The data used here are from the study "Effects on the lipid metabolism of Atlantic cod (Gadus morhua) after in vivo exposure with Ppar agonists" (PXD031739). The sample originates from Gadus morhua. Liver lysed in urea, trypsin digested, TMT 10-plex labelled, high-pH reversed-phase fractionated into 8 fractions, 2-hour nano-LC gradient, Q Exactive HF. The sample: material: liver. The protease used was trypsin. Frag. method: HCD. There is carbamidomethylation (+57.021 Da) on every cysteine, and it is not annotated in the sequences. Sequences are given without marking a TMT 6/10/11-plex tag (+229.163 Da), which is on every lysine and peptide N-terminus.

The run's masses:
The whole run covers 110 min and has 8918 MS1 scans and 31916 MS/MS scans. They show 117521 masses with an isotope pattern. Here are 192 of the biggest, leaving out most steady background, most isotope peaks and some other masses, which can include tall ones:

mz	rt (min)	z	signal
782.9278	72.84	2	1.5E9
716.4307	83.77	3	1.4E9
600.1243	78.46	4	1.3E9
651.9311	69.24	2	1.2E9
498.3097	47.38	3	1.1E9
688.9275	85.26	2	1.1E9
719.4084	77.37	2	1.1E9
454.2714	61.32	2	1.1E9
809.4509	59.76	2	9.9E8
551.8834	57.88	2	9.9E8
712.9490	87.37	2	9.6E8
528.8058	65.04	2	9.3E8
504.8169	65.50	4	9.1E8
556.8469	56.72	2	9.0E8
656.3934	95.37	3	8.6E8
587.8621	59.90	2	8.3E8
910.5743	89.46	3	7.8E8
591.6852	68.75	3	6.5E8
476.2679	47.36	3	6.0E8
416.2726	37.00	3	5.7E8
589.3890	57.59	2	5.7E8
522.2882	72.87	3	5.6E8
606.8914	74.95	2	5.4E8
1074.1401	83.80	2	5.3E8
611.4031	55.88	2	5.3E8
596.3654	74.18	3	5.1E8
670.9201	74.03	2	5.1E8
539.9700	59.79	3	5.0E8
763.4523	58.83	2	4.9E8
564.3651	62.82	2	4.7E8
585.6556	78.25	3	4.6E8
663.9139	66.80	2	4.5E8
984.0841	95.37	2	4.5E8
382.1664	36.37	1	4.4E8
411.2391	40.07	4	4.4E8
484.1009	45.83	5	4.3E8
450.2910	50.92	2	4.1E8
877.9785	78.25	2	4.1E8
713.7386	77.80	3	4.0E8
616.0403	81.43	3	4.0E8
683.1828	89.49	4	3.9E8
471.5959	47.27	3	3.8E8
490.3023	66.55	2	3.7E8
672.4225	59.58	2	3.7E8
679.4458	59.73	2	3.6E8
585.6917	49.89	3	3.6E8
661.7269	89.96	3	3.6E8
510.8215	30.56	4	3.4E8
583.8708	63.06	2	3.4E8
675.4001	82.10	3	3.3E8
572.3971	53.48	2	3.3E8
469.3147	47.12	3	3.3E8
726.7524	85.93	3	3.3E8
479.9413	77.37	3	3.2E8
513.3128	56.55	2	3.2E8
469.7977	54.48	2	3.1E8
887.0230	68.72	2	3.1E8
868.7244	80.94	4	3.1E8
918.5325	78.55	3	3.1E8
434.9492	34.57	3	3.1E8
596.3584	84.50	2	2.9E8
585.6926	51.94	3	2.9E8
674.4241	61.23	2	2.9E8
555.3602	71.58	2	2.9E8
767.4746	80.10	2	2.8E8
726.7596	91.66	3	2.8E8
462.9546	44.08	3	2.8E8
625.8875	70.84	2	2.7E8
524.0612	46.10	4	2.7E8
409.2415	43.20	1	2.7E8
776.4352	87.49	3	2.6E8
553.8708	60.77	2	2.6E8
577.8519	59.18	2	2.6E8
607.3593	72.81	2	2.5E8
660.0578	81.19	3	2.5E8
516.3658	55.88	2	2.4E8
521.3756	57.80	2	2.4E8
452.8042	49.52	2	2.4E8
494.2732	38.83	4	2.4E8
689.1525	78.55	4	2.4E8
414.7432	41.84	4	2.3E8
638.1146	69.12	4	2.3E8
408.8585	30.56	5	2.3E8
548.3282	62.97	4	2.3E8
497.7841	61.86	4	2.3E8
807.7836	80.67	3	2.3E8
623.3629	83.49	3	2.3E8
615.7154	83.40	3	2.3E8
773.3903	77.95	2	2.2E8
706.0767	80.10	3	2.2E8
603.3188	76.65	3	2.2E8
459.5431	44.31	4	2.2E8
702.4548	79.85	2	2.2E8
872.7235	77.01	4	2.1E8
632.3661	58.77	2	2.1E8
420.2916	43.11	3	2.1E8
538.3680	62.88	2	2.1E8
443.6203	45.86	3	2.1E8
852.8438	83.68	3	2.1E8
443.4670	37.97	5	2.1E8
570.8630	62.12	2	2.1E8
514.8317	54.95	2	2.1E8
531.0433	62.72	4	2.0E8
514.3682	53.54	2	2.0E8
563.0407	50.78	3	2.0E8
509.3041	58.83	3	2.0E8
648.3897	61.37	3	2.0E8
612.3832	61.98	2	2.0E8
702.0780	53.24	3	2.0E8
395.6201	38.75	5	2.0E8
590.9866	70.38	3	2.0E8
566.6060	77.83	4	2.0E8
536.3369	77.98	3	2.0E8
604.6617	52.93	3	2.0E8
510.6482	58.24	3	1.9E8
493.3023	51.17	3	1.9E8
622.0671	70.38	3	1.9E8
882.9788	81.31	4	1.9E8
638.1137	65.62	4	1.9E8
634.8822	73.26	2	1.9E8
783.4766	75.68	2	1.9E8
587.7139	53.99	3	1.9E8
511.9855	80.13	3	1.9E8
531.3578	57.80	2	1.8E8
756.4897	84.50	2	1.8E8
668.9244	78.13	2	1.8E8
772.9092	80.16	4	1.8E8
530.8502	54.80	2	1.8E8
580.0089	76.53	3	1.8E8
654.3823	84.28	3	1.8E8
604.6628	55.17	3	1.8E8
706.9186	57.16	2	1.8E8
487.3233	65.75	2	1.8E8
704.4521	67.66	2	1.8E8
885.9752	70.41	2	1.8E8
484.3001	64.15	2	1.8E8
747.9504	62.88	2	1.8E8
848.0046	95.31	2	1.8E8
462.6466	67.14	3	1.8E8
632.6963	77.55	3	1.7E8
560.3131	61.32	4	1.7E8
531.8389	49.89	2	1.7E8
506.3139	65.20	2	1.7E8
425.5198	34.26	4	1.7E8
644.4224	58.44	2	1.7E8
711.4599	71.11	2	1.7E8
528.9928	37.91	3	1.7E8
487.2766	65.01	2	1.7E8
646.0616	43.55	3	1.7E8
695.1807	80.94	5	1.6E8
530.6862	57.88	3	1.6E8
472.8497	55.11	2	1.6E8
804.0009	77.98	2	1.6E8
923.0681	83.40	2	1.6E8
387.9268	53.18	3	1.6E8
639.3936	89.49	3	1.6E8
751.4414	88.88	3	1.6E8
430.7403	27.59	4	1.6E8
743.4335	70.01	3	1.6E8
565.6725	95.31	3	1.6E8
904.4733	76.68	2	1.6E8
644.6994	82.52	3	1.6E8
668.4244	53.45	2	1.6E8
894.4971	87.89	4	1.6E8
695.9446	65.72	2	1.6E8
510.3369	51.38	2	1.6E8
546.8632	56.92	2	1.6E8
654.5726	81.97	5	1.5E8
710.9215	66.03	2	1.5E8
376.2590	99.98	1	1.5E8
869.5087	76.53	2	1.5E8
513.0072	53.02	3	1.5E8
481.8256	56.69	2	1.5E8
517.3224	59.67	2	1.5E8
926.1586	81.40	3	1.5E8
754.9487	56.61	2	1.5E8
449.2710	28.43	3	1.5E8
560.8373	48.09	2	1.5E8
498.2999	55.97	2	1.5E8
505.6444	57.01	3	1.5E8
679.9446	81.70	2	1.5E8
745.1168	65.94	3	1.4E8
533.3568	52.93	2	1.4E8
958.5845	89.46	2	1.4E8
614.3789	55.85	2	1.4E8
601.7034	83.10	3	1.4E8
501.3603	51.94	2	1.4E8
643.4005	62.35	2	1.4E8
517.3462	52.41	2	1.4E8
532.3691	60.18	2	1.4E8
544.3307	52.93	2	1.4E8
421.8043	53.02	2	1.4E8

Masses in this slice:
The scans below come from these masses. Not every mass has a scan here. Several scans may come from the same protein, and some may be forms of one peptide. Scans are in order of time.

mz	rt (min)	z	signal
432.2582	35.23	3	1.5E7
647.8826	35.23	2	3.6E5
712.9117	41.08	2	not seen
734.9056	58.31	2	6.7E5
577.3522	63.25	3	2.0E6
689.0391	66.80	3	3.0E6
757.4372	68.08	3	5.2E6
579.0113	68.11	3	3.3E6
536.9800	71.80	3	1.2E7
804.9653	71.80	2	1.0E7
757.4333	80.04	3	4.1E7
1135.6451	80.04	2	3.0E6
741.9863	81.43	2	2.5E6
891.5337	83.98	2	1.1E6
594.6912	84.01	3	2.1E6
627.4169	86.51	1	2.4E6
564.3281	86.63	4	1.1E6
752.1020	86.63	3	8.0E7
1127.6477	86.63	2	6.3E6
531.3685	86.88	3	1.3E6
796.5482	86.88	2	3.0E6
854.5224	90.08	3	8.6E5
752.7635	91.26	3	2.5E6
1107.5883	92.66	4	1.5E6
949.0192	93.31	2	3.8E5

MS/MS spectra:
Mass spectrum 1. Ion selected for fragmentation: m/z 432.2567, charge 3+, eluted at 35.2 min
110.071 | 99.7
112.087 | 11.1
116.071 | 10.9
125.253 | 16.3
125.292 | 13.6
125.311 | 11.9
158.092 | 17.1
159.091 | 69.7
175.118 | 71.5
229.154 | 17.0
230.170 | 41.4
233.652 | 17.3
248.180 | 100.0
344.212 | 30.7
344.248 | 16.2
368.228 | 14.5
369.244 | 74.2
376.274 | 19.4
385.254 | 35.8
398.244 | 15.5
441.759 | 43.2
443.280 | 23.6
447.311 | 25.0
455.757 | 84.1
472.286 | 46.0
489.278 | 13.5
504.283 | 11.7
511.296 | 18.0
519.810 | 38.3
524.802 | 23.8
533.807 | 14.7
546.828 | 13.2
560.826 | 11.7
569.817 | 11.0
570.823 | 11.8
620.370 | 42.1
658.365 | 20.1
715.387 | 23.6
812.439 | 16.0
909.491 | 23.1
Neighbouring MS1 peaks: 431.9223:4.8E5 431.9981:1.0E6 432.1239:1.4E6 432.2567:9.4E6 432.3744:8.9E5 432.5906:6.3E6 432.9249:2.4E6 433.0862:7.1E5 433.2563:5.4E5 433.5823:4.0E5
Ions assigned: y1 +R = 175.118 | y3 +PL = 385.254 | y4 +S = 472.286 | y5 +W = 658.365 | y6 +G = 715.387 | y7 +P = 812.439 | y8 +P = 909.491 | b6++ = 455.757 | b7++ +P = 504.283 | b8++ +L = 560.826 | y1-NH3 = 158.092 | y3-NH3 = 368.228 | b2-NH3++ = 233.652 | b4-NH3 = 620.370 | immonium R-NH3 = 112.087 | immonium W = 159.091 | cleaved tag = 230.170
Proposed peptide: RPPGWSPLR (0.99)
From: Kininogen (Fragments) (P83856)

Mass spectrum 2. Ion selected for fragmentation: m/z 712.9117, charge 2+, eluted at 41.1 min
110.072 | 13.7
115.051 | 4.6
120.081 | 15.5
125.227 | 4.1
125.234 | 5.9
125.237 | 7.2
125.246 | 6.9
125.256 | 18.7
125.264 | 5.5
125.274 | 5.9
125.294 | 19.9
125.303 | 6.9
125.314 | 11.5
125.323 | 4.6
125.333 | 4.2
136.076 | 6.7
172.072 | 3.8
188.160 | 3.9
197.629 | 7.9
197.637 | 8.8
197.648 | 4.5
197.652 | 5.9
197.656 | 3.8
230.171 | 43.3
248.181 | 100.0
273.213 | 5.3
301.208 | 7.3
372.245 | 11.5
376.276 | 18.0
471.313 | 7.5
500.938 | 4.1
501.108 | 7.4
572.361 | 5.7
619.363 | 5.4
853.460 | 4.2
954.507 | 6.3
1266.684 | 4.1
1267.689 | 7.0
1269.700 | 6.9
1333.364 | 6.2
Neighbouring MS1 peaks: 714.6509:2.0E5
Ions assigned: y1 +K = 376.276 | y3 +NE = 619.363 | y5 +SF = 853.460 | y6 +T = 954.507 | b1 +A = 301.208 | b2 +A = 372.245 | b3 +V = 471.313 | b4 +T = 572.361 | a1 = 273.213 | immonium F = 120.081 | cleaved tag = 230.171
Proposed peptide: AAVTSFNEK (0.99)
From: Kininogen (Fragments) (P83856)

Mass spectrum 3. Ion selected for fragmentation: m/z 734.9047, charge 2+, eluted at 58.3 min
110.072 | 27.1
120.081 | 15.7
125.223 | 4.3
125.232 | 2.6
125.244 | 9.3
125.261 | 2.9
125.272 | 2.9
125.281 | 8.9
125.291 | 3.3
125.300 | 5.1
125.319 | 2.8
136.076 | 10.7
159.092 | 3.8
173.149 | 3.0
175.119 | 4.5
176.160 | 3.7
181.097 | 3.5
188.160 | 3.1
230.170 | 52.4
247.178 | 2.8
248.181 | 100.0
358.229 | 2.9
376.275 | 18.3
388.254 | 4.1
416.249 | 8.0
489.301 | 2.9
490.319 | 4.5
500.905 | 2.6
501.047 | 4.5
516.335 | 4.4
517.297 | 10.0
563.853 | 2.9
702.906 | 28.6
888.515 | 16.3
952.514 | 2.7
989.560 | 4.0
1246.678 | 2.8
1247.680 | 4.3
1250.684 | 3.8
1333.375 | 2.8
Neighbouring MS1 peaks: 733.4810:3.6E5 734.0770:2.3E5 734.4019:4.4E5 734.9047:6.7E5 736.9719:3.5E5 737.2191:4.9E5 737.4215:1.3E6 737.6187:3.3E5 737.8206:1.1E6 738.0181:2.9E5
Ions assigned: y1 +K = 376.275 | y6 = 952.514 | b1 +W = 416.249 | b2 +T = 517.297 | y3-CH4SO = 516.335 | y6-CH4SO = 888.515 | y7-CH4SO = 989.560 | a1 = 388.254 | a2 = 489.301 | p-CH4SO++ = 702.906 | immonium F = 120.081 | immonium W = 159.092 | cleaved tag = 230.170
Proposed peptide: WTPFQGM[Oxidation]K (0.90)
From: Multifunctional protein CAD (CAD, A0A8C5CET6)

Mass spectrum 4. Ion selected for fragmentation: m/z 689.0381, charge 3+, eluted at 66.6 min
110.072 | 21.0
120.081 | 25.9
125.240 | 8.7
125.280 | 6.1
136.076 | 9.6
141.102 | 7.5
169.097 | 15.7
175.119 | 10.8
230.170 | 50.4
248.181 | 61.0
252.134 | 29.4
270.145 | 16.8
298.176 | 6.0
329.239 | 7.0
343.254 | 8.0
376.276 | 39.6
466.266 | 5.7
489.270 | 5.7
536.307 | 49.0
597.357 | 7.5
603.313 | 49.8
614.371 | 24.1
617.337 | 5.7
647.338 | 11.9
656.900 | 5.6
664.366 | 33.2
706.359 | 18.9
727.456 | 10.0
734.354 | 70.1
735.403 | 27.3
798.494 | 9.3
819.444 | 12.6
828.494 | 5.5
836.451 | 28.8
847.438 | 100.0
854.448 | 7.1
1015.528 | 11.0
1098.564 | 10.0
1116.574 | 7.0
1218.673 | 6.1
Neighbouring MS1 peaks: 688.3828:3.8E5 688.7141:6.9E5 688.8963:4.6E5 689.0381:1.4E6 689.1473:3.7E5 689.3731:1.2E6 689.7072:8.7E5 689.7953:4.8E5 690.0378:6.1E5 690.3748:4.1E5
Ions assigned: y1 +K = 376.276 | y2 +C = 536.307 | y3 +Q = 664.366 | y4 +A = 735.403 | y5 +T = 836.451 | y9 = 1218.673 | b1 +V = 329.239 | b2 +C = 489.270 | b3 +N = 603.313 | b4 +M = 734.354 | b5 +L = 847.438 | b7 +PA = 1015.528 | b8 +T = 1116.574 | y3-NH3 = 647.338 | y6-H2O++ = 466.266 | b8-H2O = 1098.564 | a4 = 706.359 | a5 = 819.444 | PA-CO internal = 141.102 | PA internal = 169.097 | PAT-H2O internal = 252.134 | PAT internal = 270.145 | cleaved tag = 230.170
Proposed peptide: VCNMLPATLTAQCK (0.99)
From: Prosaposin (psap, A0A8C4ZQK0)

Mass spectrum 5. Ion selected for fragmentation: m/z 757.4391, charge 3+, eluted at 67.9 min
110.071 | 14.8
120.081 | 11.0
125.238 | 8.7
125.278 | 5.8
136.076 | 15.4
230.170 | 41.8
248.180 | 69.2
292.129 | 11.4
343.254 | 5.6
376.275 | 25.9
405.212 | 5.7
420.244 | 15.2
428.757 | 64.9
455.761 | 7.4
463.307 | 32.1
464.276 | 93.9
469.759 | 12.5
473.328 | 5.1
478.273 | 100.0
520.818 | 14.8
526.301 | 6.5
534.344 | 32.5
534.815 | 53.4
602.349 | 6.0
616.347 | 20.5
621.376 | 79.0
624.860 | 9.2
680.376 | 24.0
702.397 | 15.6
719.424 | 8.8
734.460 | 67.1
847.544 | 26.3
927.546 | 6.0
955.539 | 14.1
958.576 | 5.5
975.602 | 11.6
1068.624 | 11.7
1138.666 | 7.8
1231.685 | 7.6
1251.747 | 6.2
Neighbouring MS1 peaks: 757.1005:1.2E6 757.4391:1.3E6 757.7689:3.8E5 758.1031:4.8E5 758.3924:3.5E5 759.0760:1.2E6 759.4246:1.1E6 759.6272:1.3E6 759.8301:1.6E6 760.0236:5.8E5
Ions assigned: y1 +K = 376.275 | y2 +S = 463.307 | y3 +A = 534.344 | y4 +S = 621.376 | y5 +L = 734.460 | y6 +I = 847.544 | y7 +Q = 975.602 | y8 +Y = 1138.666 | y9 +L = 1251.747 | b1 +I = 343.254 | b5 = 702.397 | y7-NH3 = 958.576 | b8-CH4SO = 955.539 | b9-CH4SO = 1068.624 | b10-CH4SO = 1231.685 | LYQ internal = 405.212 | immonium Y = 136.076 | cleaved tag = 230.170
Proposed peptide: ISTGNM[Oxidation]VALYQILSASK (0.90)
From: Kininogen (Fragments) (P83856)

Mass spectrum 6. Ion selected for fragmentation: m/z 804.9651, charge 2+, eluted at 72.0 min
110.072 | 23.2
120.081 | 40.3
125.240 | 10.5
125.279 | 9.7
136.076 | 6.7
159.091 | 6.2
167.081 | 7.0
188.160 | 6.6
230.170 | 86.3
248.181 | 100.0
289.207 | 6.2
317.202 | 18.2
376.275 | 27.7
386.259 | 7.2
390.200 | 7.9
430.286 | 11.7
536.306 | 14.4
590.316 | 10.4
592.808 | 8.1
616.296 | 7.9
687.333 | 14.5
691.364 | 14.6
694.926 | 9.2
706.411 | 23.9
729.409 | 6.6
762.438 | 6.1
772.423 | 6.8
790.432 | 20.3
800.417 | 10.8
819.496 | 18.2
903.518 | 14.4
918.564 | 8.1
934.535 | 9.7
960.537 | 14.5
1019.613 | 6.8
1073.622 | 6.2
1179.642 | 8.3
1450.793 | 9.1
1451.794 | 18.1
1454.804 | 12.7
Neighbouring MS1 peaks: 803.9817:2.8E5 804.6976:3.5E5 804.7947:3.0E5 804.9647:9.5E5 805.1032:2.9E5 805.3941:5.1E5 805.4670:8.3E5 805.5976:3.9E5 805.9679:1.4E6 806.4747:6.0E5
Ions assigned: y1 +K = 376.275 | y2 +C = 536.306 | y4 +GL = 706.411 | y5 +L = 819.496 | y6 +V = 918.564 | y7 +T = 1019.613 | y8 +C = 1179.642 | b1 +S = 317.202 | b2 +I = 430.286 | b3 +C = 590.316 | b4 +T = 691.364 | b5 +V = 790.432 | b6 +L = 903.518 | b7 +G = 960.537 | b8 +L = 1073.622 | b5-H2O = 772.423 | a1 = 289.207 | a5 = 762.438 | cleaved tag = 230.170
Proposed peptide: SICTVLGLCK (0.99)
From: Prosaposin (psap, A0A8C4ZQK0)

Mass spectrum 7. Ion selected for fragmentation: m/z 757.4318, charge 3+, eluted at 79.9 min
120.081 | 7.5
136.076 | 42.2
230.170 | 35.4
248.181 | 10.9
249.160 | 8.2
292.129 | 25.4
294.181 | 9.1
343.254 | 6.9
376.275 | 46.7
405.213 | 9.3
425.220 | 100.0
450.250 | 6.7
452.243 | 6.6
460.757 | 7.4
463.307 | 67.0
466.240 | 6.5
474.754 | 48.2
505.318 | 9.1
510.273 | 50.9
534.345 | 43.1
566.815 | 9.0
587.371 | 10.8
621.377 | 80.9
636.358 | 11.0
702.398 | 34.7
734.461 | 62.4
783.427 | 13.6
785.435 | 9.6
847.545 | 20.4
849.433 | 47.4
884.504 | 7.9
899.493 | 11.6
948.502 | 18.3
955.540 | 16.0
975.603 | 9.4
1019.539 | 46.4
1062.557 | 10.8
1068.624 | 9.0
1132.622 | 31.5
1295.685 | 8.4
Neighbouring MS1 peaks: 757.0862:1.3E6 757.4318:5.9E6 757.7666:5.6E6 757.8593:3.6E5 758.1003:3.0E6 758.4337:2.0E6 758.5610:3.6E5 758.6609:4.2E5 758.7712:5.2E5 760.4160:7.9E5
The same precursor as scan 5, but 12 min later. Recurring here: scan 5's b5, y1, y2, y3, y4, y5, y6 and y7.
Ions assigned: y1 +K = 376.275 | y2 +S = 463.307 | y3 +A = 534.345 | y4 +S = 621.377 | y5 +L = 734.461 | y6 +I = 847.545 | y7 +Q = 975.603 | b1 +I = 343.254 | b5 = 702.398 | b6 +M[Oxidation] = 849.433 | b7 +V = 948.502 | b8 +A = 1019.539 | b9 +L = 1132.622 | b10 +Y = 1295.685 | b6-CH4SO = 785.435 | b7-CH4SO = 884.504 | b8-CH4SO = 955.540 | b9-CH4SO = 1068.624 | YQ internal = 292.129 | LYQ internal = 405.213 | immonium Y = 136.076 | cleaved tag = 230.170
Proposed peptide: ISTGNM[Oxidation]VALYQILSASK (0.99)
From: Kininogen (Fragments) (P83856)

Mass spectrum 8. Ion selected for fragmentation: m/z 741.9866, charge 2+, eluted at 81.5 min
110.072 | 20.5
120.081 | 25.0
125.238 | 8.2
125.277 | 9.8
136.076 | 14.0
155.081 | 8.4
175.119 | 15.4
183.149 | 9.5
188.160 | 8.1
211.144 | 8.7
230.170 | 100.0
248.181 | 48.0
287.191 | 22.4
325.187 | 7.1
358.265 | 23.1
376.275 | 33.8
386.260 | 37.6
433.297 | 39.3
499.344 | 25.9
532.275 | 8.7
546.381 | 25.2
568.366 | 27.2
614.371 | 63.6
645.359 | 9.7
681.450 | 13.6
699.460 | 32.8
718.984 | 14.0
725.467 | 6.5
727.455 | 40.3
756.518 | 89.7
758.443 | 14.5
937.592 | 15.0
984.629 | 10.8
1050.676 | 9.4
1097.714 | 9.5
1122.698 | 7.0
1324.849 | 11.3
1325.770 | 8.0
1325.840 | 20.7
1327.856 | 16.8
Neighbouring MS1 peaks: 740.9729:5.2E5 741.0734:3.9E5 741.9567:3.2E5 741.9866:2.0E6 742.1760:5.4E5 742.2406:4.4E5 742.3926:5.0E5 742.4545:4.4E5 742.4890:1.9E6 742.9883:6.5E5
Ions assigned: y1 +K = 376.275 | y5 = 756.518 | y7 +DL = 984.629 | y1-H2O = 358.265 | cleaved tag = 230.170
Proposed peptide: IRDLPGLLK (0.55); alternatively IRDLPLGLK (0.05)
Two adjacent residues could be the other way round.
From: Rap guanine nucleotide exchange factor 5 (RAPGEF5, A0A8C5BSS2), if the peptide is right
Likely also present: MGNILPLNLIR, 2+, precursor 741.96. Ions: y1 = 175.119 | b3 = 532.275 | b4 = 645.359 | y6 = 725.467 | b5 = 758.443 | y10 = 1122.698

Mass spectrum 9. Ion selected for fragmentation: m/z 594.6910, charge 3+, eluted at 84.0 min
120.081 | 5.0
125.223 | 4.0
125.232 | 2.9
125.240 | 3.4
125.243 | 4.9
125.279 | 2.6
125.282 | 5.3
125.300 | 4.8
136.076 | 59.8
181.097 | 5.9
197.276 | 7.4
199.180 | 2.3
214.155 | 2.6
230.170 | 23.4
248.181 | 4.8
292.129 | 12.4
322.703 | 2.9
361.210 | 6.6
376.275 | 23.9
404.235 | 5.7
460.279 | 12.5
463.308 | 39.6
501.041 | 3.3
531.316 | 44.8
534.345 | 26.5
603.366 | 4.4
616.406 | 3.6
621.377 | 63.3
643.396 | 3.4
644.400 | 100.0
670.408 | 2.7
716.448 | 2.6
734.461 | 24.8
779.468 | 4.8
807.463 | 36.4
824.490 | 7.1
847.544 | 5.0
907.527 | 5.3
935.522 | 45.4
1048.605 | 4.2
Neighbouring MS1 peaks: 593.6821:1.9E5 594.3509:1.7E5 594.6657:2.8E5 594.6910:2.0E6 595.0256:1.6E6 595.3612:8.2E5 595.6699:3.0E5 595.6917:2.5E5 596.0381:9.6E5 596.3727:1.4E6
Compared with scan 7, this peptide measures about 488.22 Da lighter. Shared peaks include scan 7's y1, y2, y3, y4, y5 and y6. Moved by the same mass: that scan's b6 to 361.210 (b1 here), b7 to 460.279 (b2 here), b8 to 531.316 (b3 here), b9 to 644.400 (b4 here), b10 to 807.463 (b5 here).
Ions assigned: y1 +K = 376.275 | y2 +S = 463.308 | y3 +A = 534.345 | y4 +S = 621.377 | y5 +L = 734.461 | y6 +I = 847.544 | b1 +M = 361.210 | b2 +V = 460.279 | b3 +A = 531.316 | b4 +L = 644.400 | b5 +Y = 807.463 | b6 +Q = 935.522 | b7 +I = 1048.605 | y4-H2O = 603.366 | y5-H2O = 716.448 | a4 = 616.406 | a5 = 779.468 | a6 = 907.527 | YQ internal = 292.129 | immonium Y = 136.076 | cleaved tag = 230.170
Proposed peptide: MVALYQILSASK (0.99)
From: Kininogen (Fragments) (P83856)

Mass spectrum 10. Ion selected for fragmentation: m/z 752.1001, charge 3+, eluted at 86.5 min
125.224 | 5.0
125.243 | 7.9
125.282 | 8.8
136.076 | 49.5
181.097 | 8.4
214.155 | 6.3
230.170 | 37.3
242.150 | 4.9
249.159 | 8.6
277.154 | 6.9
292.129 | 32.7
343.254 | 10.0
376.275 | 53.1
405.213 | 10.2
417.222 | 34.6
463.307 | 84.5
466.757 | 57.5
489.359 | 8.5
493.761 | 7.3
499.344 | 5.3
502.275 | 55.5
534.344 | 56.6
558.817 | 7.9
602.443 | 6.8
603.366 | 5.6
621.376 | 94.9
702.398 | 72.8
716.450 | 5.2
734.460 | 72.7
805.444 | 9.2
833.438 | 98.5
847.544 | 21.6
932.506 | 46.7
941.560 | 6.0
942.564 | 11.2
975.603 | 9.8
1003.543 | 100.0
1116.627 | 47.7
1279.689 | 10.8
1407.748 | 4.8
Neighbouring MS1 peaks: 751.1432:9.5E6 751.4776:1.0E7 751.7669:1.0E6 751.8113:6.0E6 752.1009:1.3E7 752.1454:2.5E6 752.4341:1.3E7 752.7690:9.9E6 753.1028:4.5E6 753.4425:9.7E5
Compared with scan 7, this peptide measures about 16.00 Da lighter. Shared peaks include scan 7's b5, y1, y2, y3, y4, y5, y6 and y7. Shifted by that mass: that scan's b6 to 833.438, b7 to 932.506, b8 to 1003.543, b9 to 1116.627, b10 to 1279.689.
Ions assigned: y1 +K = 376.275 | y2 +S = 463.307 | y3 +A = 534.344 | y4 +S = 621.376 | y5 +L = 734.460 | y6 +I = 847.544 | y7 +Q = 975.603 | b1 +I = 343.254 | b5 = 702.398 | b6 +M = 833.438 | b7 +V = 932.506 | b8 +A = 1003.543 | b9 +L = 1116.627 | b10 +Y = 1279.689 | b11 +Q = 1407.748 | y4-H2O = 603.366 | y5-H2O = 716.450 | a6 = 805.444 | QI-CO internal = 214.155 | QI internal = 242.150 | LY-CO internal = 249.159 | LY internal = 277.154 | YQ internal = 292.129 | LYQ internal = 405.213 | immonium Y = 136.076 | cleaved tag = 230.170
Proposed peptide: ISTGNMVALYQILSASK (0.99)
From: Kininogen (Fragments) (P83856)

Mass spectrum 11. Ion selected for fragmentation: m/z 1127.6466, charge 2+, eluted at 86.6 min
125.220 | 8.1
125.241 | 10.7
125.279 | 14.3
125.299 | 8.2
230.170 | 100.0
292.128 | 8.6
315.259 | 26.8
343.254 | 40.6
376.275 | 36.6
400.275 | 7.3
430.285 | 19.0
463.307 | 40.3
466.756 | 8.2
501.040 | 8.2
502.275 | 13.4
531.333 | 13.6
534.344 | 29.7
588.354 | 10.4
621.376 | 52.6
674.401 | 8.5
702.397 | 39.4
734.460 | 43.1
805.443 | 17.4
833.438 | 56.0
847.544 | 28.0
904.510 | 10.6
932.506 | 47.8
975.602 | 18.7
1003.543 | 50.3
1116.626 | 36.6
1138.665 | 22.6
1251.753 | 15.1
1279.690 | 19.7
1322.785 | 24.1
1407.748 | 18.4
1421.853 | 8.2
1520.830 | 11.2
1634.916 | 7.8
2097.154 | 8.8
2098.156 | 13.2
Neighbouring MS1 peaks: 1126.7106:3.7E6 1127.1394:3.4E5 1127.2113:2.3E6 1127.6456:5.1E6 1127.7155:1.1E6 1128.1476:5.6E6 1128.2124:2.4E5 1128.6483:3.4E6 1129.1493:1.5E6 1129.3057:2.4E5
Same neutral mass as scan 10, at another charge and at about the same time. Recurring here: scan 10's b11, y1, y2, y3, y4, y5, y6 and y7.
Ions assigned: y1 +K = 376.275 | y2 +S = 463.307 | y3 +A = 534.344 | y4 +S = 621.376 | y5 +L = 734.460 | y6 +I = 847.544 | y7 +Q = 975.602 | y8 +Y = 1138.665 | y9 +L = 1251.753 | y10 +A = 1322.785 | y11 +V = 1421.853 | b1 +I = 343.254 | b2 +S = 430.285 | b3 +T = 531.333 | b4 +G = 588.354 | b5 +N = 702.397 | b6 +M = 833.438 | b7 +V = 932.506 | b8 +A = 1003.543 | b9 +L = 1116.626 | b10 +Y = 1279.690 | b11 +Q = 1407.748 | b12 +I = 1520.830 | a1 = 315.259 | a5 = 674.401 | a6 = 805.443 | a7 = 904.510 | YQ internal = 292.128 | cleaved tag = 230.170
Proposed peptide: ISTGNMVALYQILSASK (0.99)
From: Kininogen (Fragments) (P83856)

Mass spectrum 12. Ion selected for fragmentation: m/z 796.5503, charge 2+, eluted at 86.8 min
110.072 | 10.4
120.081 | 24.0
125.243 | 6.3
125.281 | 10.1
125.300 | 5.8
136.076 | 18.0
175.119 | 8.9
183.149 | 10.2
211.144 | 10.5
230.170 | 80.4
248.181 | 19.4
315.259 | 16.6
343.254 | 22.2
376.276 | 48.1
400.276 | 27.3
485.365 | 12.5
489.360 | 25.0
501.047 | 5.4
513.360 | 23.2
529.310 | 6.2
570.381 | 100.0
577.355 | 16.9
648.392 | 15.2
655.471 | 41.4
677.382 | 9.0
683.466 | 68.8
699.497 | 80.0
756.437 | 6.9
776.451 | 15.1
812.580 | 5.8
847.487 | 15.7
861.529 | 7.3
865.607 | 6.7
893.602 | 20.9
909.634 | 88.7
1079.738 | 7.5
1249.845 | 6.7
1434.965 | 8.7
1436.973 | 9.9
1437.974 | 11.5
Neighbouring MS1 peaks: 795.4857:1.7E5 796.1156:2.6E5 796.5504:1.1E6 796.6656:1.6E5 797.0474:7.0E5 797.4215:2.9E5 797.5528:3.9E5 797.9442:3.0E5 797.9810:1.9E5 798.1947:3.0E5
Ions assigned: y1 +K = 376.276 | y2 +L = 489.360 | y4 +PL = 699.497 | y5 +L = 812.580 | y6 +P = 909.634 | y8 +GI = 1079.738 | y10 +GL = 1249.845 | b1 +L = 343.254 | b2 +G = 400.276 | b3 +L = 513.360 | b4 +G = 570.381 | b5 +I = 683.466 | b7 +PL = 893.602 | a1 = 315.259 | a3 = 485.365 | a5 = 655.471 | a7 = 865.607 | IP-CO internal = 183.149 | IP internal = 211.144 | cleaved tag = 230.170
Proposed peptide: LGLGIPLPLLK (0.99)
From: Multifunctional protein CAD (CAD, A0A8C5CET6)

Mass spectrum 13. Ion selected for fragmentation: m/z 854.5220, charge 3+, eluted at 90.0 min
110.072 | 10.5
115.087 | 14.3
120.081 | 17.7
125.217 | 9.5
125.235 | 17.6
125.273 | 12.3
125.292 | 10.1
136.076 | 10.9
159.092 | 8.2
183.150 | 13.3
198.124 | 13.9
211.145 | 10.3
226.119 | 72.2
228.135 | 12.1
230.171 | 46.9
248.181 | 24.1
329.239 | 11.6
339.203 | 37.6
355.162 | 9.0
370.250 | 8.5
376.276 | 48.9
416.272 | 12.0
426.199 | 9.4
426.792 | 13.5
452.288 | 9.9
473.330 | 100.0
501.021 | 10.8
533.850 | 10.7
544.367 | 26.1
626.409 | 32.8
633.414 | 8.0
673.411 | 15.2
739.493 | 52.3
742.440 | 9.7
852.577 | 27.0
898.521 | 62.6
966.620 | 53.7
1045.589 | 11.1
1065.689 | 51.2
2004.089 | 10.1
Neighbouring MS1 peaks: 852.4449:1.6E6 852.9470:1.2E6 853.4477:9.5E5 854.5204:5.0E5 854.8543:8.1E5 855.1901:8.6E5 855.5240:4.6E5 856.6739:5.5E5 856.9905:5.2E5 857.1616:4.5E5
Ions assigned: y1 +K = 376.276 | y2 +P = 473.330 | y3 +A = 544.367 | y4 +E = 673.411 | y6 +PQ = 898.521 | y7 +F = 1045.589 | b1 +V = 329.239 | b2 +S = 416.272 | b4 +PL = 626.409 | b5 +L = 739.493 | b6 +L = 852.577 | b7 +N = 966.620 | b8 +V = 1065.689 | PL-CO internal = 183.150 | PQ-CO internal = 198.124 | PL internal = 211.145 | PQ internal = 226.119 | LN internal = 228.135 | PQL internal = 339.203 | PQE internal = 355.162 | PQEA internal = 426.199 | PQLL internal = 452.288 | immonium F = 120.081 | cleaved tag = 230.171
Proposed peptide: VSPLLLNVPQLLFPQEAPK (0.99)
From: Prosaposin (psap, A0A8C4ZQK0)

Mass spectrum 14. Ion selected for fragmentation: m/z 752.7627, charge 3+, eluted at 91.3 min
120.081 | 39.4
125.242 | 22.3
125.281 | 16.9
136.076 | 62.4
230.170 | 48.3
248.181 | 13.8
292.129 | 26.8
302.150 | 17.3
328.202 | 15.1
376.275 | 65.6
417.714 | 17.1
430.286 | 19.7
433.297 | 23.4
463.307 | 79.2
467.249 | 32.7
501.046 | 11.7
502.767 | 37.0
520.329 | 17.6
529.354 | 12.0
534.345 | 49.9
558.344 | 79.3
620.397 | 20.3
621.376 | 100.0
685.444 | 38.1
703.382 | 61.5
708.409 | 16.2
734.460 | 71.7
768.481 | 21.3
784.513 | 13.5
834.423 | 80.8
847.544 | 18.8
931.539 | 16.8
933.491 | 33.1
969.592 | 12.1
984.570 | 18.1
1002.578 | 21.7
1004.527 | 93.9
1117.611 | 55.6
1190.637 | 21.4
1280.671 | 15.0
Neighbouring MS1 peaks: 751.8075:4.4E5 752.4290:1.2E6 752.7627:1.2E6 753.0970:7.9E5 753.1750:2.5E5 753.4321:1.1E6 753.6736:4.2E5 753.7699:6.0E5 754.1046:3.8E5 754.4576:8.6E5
Ions assigned: y1 +K = 376.275 | y2 +S = 463.307 | y3 +A = 534.345 | y4 +S = 621.376 | y5 +L = 734.460 | y6 +I = 847.544 | b2 +IS = 430.286 | b5 +TGN[Deamidated] = 703.382 | b6 +M = 834.423 | b7 +V = 933.491 | b8 +A = 1004.527 | b9 +L = 1117.611 | b10 +Y = 1280.671 | YQ internal = 292.129 | immonium Y = 136.076 | cleaved tag = 230.170
Proposed peptide: ISTGN[Deamidated]MVALYQILSASK at M+1 (0.80)
From: Kininogen (Fragments) (P83856), if the peptide is right

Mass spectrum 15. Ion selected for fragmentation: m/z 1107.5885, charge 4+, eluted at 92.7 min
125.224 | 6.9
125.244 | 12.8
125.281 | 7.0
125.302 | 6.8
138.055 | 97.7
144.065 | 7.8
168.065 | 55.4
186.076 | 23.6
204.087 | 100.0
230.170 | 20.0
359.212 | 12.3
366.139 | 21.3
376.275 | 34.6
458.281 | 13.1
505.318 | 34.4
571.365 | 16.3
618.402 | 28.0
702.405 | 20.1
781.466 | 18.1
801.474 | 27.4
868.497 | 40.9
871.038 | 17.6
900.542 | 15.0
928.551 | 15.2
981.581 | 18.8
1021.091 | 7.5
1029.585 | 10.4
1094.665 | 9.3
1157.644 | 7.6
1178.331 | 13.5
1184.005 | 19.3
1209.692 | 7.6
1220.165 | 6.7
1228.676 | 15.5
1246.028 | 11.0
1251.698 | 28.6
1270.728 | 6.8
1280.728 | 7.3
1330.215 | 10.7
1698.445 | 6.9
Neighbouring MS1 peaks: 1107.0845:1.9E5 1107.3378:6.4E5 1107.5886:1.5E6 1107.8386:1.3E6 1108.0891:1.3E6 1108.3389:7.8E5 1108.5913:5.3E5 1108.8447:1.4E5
Ions assigned: y1 +K = 376.275 | y2 +E = 505.318 | y3 +L = 618.402 | y4 +Y = 781.466 | y5 +S = 868.497 | y6 +L = 981.581 | y7 +I = 1094.665 | y8 +D = 1209.692 | y9 +A = 1280.728 | b1 +E = 359.212 | b2 +V = 458.281 | b3 +L = 571.365 | b4 +M = 702.405 | b5 +V = 801.474 | b6 +V = 900.542 | b7 +E = 1029.585 | b8 +Q = 1157.644 | b9 +L = 1270.728 | b11++ +LK = 871.038 | b12++ +D = 928.551 | b14++ +NA = 1021.091 | b18++ = 1228.676 | b18-NH3++ = 1220.165 | HexNAc fragment = 138.055 | HexNAc fragment = 144.065 | HexNAc-2H2O = 168.065 | HexNAc-H2O = 186.076 | HexNAc = 204.087 | HexHexNAc = 366.139 | Y0+++ = 1184.005 | Y1+++ = 1251.698 | cleaved tag = 230.170
Proposed peptide: EVLMVVEQLLKDNATQADILSYLEK plus an N-glycan near 876 Da; its composition is open, taking the precursor as the M+1 isotope peak (0.90)
From: Prosaposin (psap, A0A8C4ZQK0)

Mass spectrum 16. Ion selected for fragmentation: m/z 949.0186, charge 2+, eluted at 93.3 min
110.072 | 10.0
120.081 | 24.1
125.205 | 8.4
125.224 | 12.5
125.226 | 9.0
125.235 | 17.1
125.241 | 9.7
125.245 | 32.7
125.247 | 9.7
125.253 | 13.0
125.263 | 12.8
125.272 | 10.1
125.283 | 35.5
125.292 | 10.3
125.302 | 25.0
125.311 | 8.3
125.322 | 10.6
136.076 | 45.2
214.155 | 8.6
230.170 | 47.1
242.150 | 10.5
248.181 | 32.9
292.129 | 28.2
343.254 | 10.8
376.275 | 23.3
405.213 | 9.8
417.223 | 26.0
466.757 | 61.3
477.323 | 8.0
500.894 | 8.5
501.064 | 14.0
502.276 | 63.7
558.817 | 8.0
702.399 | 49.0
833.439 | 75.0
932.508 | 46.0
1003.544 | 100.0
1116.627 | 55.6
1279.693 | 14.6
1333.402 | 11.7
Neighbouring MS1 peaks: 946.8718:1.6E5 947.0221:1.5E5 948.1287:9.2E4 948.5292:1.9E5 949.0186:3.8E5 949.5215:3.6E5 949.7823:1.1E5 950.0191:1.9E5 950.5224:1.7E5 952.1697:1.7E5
Against scan 10, this peptide measures about 357.26 Da lighter. The peaks in common include that scan's b1, b5, b6, b7, b8, b9 and b10.
Ions assigned: b1 +I = 343.254 | b5 = 702.399 | b6 +M = 833.439 | b7 +V = 932.508 | b8 +A = 1003.544 | b9 +L = 1116.627 | b10 +Y = 1279.693 | LYQ internal = 405.213 | immonium Y = 136.076 | cleaved tag = 230.170
Proposed peptide: ISTGNMVALYQILSAS (0.90)
From: Kininogen (Fragments) (P83856)

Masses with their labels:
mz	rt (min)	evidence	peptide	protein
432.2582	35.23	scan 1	RPPGWSPLR	Kininogen (Fragments) (P83856)
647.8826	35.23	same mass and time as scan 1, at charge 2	RPPGWSPLR	Kininogen (Fragments) (P83856)
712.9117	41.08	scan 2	AAVTSFNEK	Kininogen (Fragments) (P83856)
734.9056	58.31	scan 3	WTPFQGM[Oxidation]K	CAD
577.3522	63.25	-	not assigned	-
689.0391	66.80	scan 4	VCNMLPATLTAQCK	psap
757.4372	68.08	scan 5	ISTGNM[Oxidation]VALYQILSASK	Kininogen (Fragments) (P83856)
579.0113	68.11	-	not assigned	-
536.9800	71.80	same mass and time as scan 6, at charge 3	SICTVLGLCK	psap
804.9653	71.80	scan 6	SICTVLGLCK	psap
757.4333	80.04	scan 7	ISTGNM[Oxidation]VALYQILSASK	Kininogen (Fragments) (P83856)
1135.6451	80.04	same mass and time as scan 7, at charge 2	ISTGNM[Oxidation]VALYQILSASK	Kininogen (Fragments) (P83856)
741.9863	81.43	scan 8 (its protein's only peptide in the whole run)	IRDLPGLLK (uncertain)	RAPGEF5, if the peptide is right (rests on one peptide)
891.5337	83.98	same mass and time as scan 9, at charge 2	MVALYQILSASK	Kininogen (Fragments) (P83856)
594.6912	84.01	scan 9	MVALYQILSASK	Kininogen (Fragments) (P83856)
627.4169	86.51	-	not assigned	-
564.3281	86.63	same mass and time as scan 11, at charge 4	ISTGNMVALYQILSASK	Kininogen (Fragments) (P83856)
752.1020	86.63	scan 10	ISTGNMVALYQILSASK	Kininogen (Fragments) (P83856)
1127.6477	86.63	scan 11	ISTGNMVALYQILSASK	Kininogen (Fragments) (P83856)
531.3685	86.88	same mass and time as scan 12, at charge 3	LGLGIPLPLLK	CAD
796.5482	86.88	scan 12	LGLGIPLPLLK	CAD
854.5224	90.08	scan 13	VSPLLLNVPQLLFPQEAPK	psap
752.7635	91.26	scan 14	ISTGN[Deamidated]MVALYQILSASK at M+1 (uncertain)	Kininogen (Fragments) (P83856), if the peptide is right
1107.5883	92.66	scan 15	EVLMVVEQLLKDNATQADILSYLEK, glycosylated (about 876 Da of glycan, composition uncertain), taking the precursor as the M+1 isotope peak	psap
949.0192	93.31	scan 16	ISTGNMVALYQILSAS	Kininogen (Fragments) (P83856)

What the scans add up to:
- Scans 1, 2, 5, 7, 9, 10, 11 and 16: 5 peptides of Kininogen (Fragments) (P83856). These scans cover residues 20-36 and 85-102 of its 123 residues. Scan 14 may belong here too.
- Scans 3 and 12: 2 peptides of Multifunctional protein CAD (CAD, A0A8C5CET6). These scans cover residues 707-717 and 1775-1782 of its 2243 residues.
- Scans 4, 6, 13 and 15: 4 peptides of Prosaposin (psap, A0A8C4ZQK0). These scans cover residues 66-90, 164-182, 352-365 and 387-396 of its 543 residues.